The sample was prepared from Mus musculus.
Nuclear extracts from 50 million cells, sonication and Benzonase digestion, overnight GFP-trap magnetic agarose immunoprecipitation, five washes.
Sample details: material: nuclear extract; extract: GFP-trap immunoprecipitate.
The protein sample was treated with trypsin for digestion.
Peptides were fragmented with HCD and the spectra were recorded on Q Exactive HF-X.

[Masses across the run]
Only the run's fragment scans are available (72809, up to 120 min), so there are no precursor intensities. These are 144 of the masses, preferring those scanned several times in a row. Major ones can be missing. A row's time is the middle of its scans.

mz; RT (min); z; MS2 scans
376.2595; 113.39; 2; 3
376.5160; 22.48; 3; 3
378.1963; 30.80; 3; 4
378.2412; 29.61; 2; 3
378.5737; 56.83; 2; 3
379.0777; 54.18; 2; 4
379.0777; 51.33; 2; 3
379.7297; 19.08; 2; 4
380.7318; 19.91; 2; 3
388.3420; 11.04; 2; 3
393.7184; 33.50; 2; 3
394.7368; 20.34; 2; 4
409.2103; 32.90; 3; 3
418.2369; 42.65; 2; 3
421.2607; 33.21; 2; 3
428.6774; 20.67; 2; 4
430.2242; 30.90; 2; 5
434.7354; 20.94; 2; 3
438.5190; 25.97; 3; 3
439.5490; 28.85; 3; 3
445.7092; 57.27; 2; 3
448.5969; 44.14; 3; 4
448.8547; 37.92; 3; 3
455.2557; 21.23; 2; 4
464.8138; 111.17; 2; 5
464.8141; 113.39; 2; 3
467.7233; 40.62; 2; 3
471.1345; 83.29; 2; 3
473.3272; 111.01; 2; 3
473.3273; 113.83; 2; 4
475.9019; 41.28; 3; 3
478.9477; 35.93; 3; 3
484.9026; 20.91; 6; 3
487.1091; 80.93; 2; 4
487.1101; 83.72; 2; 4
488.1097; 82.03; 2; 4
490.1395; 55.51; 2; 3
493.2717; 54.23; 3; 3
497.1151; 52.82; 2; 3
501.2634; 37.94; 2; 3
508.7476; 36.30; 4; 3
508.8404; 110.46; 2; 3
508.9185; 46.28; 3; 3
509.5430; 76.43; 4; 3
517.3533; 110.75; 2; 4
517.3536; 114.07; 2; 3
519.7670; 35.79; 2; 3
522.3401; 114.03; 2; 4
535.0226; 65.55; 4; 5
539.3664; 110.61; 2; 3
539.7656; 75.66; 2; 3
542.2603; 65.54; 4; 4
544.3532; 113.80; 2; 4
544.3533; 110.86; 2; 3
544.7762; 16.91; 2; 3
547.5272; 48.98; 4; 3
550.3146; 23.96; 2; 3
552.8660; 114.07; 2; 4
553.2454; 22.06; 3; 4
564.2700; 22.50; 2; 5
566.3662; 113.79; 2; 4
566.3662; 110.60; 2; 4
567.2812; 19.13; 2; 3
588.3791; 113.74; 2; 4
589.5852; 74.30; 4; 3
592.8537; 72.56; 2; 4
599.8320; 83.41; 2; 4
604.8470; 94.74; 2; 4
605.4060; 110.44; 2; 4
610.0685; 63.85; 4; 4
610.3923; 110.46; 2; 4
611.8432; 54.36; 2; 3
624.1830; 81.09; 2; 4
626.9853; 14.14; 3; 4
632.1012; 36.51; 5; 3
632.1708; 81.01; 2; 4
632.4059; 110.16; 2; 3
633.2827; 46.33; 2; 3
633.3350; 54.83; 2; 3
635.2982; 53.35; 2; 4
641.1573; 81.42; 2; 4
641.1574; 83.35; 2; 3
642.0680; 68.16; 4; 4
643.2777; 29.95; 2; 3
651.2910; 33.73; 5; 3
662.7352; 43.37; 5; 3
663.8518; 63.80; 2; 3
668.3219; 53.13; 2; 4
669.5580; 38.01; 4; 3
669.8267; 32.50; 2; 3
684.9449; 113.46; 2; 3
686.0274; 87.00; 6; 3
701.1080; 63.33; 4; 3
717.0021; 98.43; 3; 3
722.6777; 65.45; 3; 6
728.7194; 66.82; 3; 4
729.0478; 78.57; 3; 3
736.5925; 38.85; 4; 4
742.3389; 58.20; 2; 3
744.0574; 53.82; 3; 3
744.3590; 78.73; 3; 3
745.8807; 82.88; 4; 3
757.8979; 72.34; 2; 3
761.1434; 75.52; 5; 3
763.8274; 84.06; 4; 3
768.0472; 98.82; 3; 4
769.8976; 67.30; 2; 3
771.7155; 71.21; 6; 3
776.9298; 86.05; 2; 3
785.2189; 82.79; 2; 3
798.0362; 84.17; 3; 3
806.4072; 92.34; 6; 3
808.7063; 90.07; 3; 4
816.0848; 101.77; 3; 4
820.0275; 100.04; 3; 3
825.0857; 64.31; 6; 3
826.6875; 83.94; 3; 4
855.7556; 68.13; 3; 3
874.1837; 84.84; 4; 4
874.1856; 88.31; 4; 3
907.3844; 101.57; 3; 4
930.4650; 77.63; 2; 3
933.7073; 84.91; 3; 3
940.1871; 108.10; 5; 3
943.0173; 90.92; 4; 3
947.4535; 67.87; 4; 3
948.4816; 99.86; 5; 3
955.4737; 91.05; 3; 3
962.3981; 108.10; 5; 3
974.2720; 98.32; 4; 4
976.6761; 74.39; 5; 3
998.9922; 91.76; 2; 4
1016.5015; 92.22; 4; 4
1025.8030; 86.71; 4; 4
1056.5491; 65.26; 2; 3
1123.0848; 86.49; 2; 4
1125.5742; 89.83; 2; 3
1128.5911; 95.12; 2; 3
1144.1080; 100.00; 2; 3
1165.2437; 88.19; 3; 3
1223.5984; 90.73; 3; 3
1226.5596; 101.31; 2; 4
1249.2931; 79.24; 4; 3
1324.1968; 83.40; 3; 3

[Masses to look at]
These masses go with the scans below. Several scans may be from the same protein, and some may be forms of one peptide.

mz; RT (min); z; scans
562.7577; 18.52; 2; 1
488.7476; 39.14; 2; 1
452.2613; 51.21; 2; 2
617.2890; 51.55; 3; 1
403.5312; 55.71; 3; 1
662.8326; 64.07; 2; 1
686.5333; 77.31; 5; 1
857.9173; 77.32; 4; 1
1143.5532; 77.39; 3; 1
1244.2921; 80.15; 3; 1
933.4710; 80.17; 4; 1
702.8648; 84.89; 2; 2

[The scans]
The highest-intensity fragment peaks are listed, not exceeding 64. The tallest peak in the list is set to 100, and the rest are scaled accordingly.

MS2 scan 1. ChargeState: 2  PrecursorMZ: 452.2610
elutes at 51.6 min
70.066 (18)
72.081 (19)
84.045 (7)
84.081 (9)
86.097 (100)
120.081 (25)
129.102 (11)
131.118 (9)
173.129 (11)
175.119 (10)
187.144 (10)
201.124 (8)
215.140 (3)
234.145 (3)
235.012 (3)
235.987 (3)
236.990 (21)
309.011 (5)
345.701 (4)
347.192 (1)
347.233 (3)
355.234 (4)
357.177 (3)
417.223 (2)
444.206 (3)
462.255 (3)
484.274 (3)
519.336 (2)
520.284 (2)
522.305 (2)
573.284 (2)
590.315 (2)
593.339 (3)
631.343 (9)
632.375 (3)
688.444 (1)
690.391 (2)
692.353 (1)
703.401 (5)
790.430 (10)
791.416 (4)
Plausible peptides:
1) ISLQDLSK, probability 0.99
Interpreted peaks: {"84.045": "imm(Q-NH3)", "84.081": "imm(K-NH3)", "86.097": "imm(L/I)", "129.102": "y1-H2O", "173.129": "a2", "201.124": "b2", "234.145": "y2", "347.233": "y3", "357.177": "internal LQD", "462.255": "y4", "573.284": "y5-NH3", "590.315": "y5", "703.401": "y6", "790.430": "y7"}

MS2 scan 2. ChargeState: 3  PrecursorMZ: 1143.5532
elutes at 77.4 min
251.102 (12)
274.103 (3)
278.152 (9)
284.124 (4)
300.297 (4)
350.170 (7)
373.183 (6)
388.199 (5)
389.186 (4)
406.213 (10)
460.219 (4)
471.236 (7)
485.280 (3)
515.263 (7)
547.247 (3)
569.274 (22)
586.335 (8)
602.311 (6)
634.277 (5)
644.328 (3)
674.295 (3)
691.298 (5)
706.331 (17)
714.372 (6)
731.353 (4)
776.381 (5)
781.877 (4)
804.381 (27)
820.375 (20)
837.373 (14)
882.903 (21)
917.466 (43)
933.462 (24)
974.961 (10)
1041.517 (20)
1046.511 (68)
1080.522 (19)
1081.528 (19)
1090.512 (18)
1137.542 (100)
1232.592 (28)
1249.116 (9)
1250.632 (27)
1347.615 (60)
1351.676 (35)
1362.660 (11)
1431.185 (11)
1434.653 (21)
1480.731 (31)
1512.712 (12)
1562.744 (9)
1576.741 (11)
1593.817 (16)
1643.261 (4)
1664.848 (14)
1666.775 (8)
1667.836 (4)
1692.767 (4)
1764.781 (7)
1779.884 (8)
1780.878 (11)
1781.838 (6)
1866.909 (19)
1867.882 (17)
Plausible peptides:
1) SERSSSGLLEWDSKSDALETLGFLNHYQMK, probability 0.99
Interpreted peaks: {"274.103": "internal SDA", "278.152": "y2", "373.183": "b3", "388.199": "y3-H2O", "389.186": "y3-NH3", "406.213": "y3", "460.219": "b4", "547.247": "b5", "569.274": "y4", "634.277": "b6", "691.298": "b7", "706.331": "y5", "781.877": "b14 2+", "804.381": "b8", "820.375": "y6", "882.903": "b16 2+", "917.466": "b9", "933.462": "y7", "974.961": "b18 2+", "1041.517": "y18 2+", "1046.511": "b10", "1080.522": "y8", "1081.528": "y8 isotope", "1090.512": "y19-NH3 2+", "1137.542": "y9", "1232.592": "b11", "1250.632": "y10", "1347.615": "b12", "1351.676": "y11", "1434.653": "b13", "1480.731": "y12", "1562.744": "b14", "1593.817": "y13", "1664.848": "y14", "1764.781": "b16", "1779.884": "y15", "1780.878": "y15 isotope", "1866.909": "y16"}

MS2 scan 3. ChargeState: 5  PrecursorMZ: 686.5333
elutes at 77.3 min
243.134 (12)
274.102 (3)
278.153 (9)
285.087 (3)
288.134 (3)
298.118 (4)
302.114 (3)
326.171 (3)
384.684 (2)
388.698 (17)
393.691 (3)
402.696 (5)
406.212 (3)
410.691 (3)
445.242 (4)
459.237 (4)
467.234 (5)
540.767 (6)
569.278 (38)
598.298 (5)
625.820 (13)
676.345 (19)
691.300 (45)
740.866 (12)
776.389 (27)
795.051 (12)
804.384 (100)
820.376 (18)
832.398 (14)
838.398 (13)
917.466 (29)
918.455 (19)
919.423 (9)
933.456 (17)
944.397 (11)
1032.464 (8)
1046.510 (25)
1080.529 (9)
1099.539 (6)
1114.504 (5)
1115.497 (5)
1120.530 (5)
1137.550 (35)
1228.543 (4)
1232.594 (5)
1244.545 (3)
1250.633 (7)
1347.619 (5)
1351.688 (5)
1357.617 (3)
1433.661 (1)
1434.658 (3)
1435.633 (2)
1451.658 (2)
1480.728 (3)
Same neutral mass as scan 2, at another charge and at about the same time. The peaks in common include that scan's y4, y6, y7, y8, y9, y10, y11 and y12.
Plausible peptides:
1) SERSSSGLLEWDSKSDALETLGFLNHYQMK, probability 0.99
Interpreted peaks: {"243.134": "internal LE", "274.102": "internal SDA", "278.153": "y2", "302.114": "internal WD", "393.691": "b8-H2O 2+", "402.696": "b8 2+", "406.212": "y3", "410.691": "y6 2+", "459.237": "b9 2+", "467.234": "y7 2+", "540.767": "y8 2+", "569.278": "y4", "625.820": "y10 2+", "676.345": "y11 2+", "691.300": "b7", "740.866": "y12 2+", "776.389": "a8", "795.051": "y20 3+", "804.384": "b8", "820.376": "y6", "917.466": "b9", "933.456": "y7", "1046.510": "b10", "1080.529": "y8", "1120.530": "y9-NH3", "1137.550": "y9", "1232.594": "b11", "1250.633": "y10", "1347.619": "b12", "1351.688": "y11", "1434.658": "b13", "1480.728": "y12"}

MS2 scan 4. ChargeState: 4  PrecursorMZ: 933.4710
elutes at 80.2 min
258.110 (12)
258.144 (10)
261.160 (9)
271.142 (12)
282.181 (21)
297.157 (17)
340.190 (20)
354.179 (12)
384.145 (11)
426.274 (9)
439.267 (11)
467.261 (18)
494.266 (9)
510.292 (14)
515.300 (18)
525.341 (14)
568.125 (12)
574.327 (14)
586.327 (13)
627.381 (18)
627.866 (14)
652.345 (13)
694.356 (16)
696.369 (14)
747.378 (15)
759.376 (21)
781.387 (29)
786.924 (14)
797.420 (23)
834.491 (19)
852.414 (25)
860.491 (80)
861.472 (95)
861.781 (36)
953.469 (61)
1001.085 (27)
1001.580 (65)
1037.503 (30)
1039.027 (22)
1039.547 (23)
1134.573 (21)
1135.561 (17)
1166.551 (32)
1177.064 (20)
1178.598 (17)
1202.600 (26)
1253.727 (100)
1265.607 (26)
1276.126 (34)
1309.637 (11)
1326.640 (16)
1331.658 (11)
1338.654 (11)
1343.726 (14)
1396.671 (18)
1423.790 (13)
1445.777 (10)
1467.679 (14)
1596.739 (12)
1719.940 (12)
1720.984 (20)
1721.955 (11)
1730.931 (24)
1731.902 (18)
Plausible peptides:
1) AVPEIWTPAGQQSSTTPVLGPSSTANSITASYQQQK, probability 0.90
Interpreted peaks: {"258.144": "y2-NH3", "510.292": "b5", "694.356": "y5", "696.369": "b6", "781.387": "y6", "797.420": "b7", "852.414": "y7", "953.469": "y8", "1039.027": "y20 2+", "1135.561": "y10-H2O", "1338.654": "y12", "1596.739": "y15-NH3"}

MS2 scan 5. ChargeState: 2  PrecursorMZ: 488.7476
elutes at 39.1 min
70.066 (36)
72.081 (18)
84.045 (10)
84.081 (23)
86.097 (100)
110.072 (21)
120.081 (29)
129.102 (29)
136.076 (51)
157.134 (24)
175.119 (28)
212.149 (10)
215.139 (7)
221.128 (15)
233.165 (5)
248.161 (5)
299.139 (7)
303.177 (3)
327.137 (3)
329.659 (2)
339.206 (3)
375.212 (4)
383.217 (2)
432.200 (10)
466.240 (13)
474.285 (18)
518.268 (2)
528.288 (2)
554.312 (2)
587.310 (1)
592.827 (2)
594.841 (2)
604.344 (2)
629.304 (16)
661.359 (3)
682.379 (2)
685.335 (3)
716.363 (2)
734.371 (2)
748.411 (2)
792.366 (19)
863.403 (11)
Plausible peptides:
1) LAYYYQR, probability 0.99
Interpreted peaks: {"84.045": "imm(Q-NH3)", "86.097": "imm(L/I)", "136.076": "imm(Y)", "157.134": "a2", "175.119": "y1", "303.177": "y2", "432.200": "y6 2+", "466.240": "y3", "629.304": "y4", "792.366": "y5", "863.403": "y6"}

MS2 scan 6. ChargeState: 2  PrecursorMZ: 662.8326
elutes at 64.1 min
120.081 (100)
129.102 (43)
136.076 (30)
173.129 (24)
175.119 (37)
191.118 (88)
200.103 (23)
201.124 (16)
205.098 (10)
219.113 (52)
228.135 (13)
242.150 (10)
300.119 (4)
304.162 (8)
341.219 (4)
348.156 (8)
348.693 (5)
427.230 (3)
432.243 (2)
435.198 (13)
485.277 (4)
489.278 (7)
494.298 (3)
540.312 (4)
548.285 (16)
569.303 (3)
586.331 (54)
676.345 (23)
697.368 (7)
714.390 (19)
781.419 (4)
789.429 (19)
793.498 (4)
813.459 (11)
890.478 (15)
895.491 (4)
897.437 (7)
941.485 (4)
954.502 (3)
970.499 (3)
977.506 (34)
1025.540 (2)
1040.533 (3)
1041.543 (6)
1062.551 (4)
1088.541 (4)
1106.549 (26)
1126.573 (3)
Plausible peptides:
1) AFESTLQLMER, probability 0.99
Interpreted peaks: {"120.081": "imm(F)", "175.119": "y1", "191.118": "a2", "219.113": "b2", "242.150": "internal LQ", "304.162": "y2", "348.156": "b3", "435.198": "y3", "548.285": "y4", "676.345": "y5", "789.429": "y6", "977.506": "y8", "1088.541": "y9-H2O", "1106.549": "y9"}

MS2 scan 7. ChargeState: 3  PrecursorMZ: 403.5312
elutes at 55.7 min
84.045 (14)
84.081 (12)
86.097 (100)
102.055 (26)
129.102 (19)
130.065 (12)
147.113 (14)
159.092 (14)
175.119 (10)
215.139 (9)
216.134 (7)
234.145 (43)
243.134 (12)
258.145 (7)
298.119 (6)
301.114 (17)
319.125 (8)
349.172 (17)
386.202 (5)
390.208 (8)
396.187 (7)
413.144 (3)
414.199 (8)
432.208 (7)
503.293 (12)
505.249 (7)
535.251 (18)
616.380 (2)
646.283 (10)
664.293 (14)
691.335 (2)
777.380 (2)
Plausible peptides:
1) SSSGLLEWDSK, probability 0.99
Interpreted peaks: {"84.045": "imm(E-H2O)", "84.081": "imm(K-NH3)", "86.097": "imm(L/I)", "102.055": "imm(E)", "129.102": "y1-H2O", "147.113": "y1", "159.092": "imm(W)", "215.139": "internal LE-CO", "216.134": "y2-H2O", "234.145": "y2", "243.134": "internal LE", "258.145": "internal SGL", "301.114": "b4-H2O", "319.125": "b4", "349.172": "y3", "414.199": "b5-H2O", "432.208": "b5", "535.251": "y4", "646.283": "y5-H2O", "664.293": "y5", "777.380": "y6"}

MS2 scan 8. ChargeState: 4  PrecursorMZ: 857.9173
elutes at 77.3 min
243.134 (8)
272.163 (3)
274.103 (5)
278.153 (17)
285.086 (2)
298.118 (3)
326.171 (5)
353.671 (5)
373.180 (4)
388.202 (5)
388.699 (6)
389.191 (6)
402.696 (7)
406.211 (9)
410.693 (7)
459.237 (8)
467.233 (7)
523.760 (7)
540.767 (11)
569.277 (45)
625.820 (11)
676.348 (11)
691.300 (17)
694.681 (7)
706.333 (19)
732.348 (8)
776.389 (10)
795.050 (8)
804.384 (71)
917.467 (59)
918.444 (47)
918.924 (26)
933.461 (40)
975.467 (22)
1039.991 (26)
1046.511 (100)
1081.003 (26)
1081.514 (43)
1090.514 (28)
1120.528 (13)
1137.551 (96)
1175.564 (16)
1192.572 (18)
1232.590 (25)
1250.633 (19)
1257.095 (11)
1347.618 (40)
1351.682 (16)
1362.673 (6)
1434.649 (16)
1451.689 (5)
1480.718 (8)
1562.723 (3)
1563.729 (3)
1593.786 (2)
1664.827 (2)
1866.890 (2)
Same neutral mass as scan 2, at another charge and at about the same time. Recurring here: scan 2's y4, y5, y7, y9, y10, y11, y12 and y16.
Plausible peptides:
1) SERSSSGLLEWDSKSDALETLGFLNHYQMK, probability 0.99
Interpreted peaks: {"243.134": "internal LE", "272.163": "internal TLG", "274.103": "internal SDA", "278.153": "y2", "353.671": "y5 2+", "373.180": "b3", "388.202": "y3-H2O", "402.696": "b8 2+", "406.211": "y3", "410.693": "y6 2+", "459.237": "b9 2+", "467.233": "y7 2+", "523.760": "b10 2+", "540.767": "y8 2+", "569.277": "y4", "625.820": "y10 2+", "676.348": "y11 2+", "691.300": "b7", "694.681": "y18 3+", "706.333": "y5", "732.348": "y12-NH3 2+", "776.389": "a8", "795.050": "y20 3+", "804.384": "b8", "917.467": "b9", "933.461": "y7", "1046.511": "b10", "1081.003": "b20-H2O 2+", "1090.514": "y19-NH3 2+", "1120.528": "y9-NH3", "1137.551": "y9", "1232.590": "b11", "1250.633": "y10", "1347.618": "b12", "1351.682": "y11", "1434.649": "b13", "1480.718": "y12", "1866.890": "y16"}

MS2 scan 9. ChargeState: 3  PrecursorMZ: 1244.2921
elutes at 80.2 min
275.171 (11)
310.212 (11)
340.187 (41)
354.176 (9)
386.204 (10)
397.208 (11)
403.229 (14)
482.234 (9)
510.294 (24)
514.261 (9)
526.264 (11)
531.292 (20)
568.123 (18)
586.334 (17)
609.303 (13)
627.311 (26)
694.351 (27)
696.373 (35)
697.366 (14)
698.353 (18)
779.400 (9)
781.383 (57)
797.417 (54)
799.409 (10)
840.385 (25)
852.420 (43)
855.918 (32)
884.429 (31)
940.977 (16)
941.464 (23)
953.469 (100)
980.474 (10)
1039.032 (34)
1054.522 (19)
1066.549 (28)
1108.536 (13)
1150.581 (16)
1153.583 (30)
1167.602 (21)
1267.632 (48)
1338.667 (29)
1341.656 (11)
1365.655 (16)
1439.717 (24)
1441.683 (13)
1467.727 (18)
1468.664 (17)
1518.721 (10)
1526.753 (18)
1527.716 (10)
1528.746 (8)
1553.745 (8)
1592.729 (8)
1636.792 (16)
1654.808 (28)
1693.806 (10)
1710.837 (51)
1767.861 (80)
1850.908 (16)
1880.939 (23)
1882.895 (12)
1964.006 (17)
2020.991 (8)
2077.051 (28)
Same neutral mass as scan 4, at another charge and at about the same time. Recurring here: that scan's b6, b7, y5, y6, y7, y8, y12 and y20 2+.
Plausible peptides:
1) AVPEIWTPAGQQSSTTPVLGPSSTANSITASYQQQK, probability 0.99
Interpreted peaks: {"275.171": "y2", "310.212": "internal PVL", "340.187": "internal PEI", "354.176": "internal PAGQ", "386.204": "y3-NH3", "397.208": "b4", "403.229": "y3", "482.234": "internal PAGQQ", "510.294": "b5", "514.261": "y4-NH3", "526.264": "internal PEIW", "531.292": "y4", "627.311": "internal PEIWT", "694.351": "y5", "696.373": "b6", "779.400": "b7-H2O", "781.383": "y6", "797.417": "b7", "852.420": "y7", "855.918": "y16 2+", "884.429": "y17 2+", "940.977": "y18 2+", "953.469": "y8", "1039.032": "y20 2+", "1066.549": "y9", "1150.581": "b11", "1153.583": "y10", "1267.632": "y11", "1338.667": "y12", "1439.717": "y13", "1467.727": "y29 2+", "1526.753": "y14", "1553.745": "b15", "1636.792": "b16-H2O", "1654.808": "b16", "1693.806": "y16-NH3", "1710.837": "y16", "1767.861": "y17", "1850.908": "b18", "1880.939": "y18", "1964.006": "b19", "2077.051": "y20"}

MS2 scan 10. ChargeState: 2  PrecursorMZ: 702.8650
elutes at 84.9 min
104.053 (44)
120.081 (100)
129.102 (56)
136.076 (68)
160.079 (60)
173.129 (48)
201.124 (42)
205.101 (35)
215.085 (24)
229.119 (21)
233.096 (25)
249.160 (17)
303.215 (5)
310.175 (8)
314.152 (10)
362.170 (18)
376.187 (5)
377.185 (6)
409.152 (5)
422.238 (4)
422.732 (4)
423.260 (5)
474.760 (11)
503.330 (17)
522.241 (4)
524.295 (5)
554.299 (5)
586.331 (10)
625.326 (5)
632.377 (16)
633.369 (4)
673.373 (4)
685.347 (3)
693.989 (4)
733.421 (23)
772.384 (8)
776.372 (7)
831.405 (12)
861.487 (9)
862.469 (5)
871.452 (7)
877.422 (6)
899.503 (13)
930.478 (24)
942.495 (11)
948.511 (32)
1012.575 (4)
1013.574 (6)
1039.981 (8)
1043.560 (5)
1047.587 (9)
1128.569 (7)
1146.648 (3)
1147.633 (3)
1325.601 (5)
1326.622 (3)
Plausible peptides:
1) VDFLVNYMLYK, probability 0.99
Interpreted peaks: {"104.053": "imm(M)", "120.081": "imm(F)", "129.102": "y1-H2O", "136.076": "imm(Y)", "310.175": "y2", "362.170": "b3", "376.187": "internal DFL", "409.152": "internal NYM", "423.260": "y3", "522.241": "internal NYML", "554.299": "y4", "831.405": "y6", "930.478": "y7", "1043.560": "y8"}

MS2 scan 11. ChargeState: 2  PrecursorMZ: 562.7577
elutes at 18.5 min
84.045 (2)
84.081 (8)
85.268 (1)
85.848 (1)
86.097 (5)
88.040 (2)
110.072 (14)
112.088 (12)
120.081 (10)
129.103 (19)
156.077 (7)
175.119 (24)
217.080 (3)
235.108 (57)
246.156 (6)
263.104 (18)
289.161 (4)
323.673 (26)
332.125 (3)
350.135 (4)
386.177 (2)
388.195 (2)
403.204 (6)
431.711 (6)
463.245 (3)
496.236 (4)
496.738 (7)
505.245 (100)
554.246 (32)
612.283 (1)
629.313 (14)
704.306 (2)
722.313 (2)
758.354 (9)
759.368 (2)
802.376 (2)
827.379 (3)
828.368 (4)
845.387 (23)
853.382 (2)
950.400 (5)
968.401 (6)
Plausible peptides:
1) DFSESRNNR, probability 0.99
Interpreted peaks: {"84.045": "imm(E-H2O)", "88.040": "a1", "112.088": "imm(R-NH3)", "120.081": "imm(F)", "175.119": "y1", "217.080": "internal SE", "235.108": "a2", "263.104": "b2", "289.161": "y2", "323.673": "y5 2+", "332.125": "b3-H2O", "350.135": "b3", "386.177": "y3-NH3", "388.195": "y6 2+", "403.204": "y3", "431.711": "y7 2+", "496.236": "y8-H2O 2+", "505.245": "y8 2+", "554.246": "p-NH3 2+", "629.313": "y5-NH3", "704.306": "b6-H2O", "722.313": "b6", "758.354": "y6-NH3", "845.387": "y7-NH3", "950.400": "b8"}

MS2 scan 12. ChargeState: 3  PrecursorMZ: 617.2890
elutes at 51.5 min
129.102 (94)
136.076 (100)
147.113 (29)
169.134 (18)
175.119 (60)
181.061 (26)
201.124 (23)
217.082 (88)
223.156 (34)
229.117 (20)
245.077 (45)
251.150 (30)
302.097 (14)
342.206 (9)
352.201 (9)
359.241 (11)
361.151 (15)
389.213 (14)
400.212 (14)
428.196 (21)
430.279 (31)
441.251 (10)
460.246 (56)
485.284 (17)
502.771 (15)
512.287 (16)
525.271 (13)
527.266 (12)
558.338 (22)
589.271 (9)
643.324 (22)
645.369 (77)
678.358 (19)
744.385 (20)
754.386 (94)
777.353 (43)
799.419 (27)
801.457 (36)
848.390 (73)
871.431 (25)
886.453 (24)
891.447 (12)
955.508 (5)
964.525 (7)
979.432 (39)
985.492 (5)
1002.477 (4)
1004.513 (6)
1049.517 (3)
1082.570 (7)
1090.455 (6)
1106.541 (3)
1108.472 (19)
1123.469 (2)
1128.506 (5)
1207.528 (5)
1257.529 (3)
Plausible peptides:
1) SKPGAAMVEMAD(-18.01)GYAVDR, probability 0.85
Interpreted peaks: {"136.076": "imm(Y)", "175.119": "y1", "352.201": "b4-H2O", "389.213": "y3", "428.196": "internal PGAAM", "441.251": "b5", "460.246": "y4", "512.287": "b6", "527.266": "internal PGAAMV", "643.324": "b7", "777.353": "y7", "848.390": "y8", "871.431": "b9", "979.432": "y9", "1002.477": "b10", "1090.455": "y10-H2O", "1108.472": "y10", "1207.528": "y11"}

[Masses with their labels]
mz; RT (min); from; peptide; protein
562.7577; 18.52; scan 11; DFSESRNNR; Hnrnpl
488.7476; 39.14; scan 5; LAYYYQR; Srp54
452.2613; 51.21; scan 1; ISLQDLSK; Ppp1r12c
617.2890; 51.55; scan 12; SKPGAAMVEMAD(-18.01)GYAVDR; Hnrnpl
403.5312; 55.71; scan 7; SSSGLLEWDSK; Hnrnpl
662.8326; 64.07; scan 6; AFESTLQLMER; Elp1
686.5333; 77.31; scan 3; SERSSSGLLEWDSKSDALETLGFLNHYQMK; Hnrnpl
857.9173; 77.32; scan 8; SERSSSGLLEWDSKSDALETLGFLNHYQMK; Hnrnpl
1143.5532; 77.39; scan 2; SERSSSGLLEWDSKSDALETLGFLNHYQMK; Hnrnpl
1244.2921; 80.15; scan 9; AVPEIWTPAGQQSSTTPVLGPSSTANSITASYQQQK; Elp1
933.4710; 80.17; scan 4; AVPEIWTPAGQQSSTTPVLGPSSTANSITASYQQQK; Elp1
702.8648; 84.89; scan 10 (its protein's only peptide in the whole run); VDFLVNYMLYK; Mageb16 (rests on one peptide)

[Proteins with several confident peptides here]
- Scans 2, 3, 7, 8, 11 and 12: 4 peptides of Heterogeneous nuclear ribonucleoprotein L (Hnrnpl, Q8R081). These scans cover residues 414-431, 473-481 and 536-565 of its 586 residues.
- Scans 4, 6 and 9: 2 peptides of Elongator complex protein 1 (Elp1, Q7TT37). These scans cover residues 1259-1305 of its 1333 residues.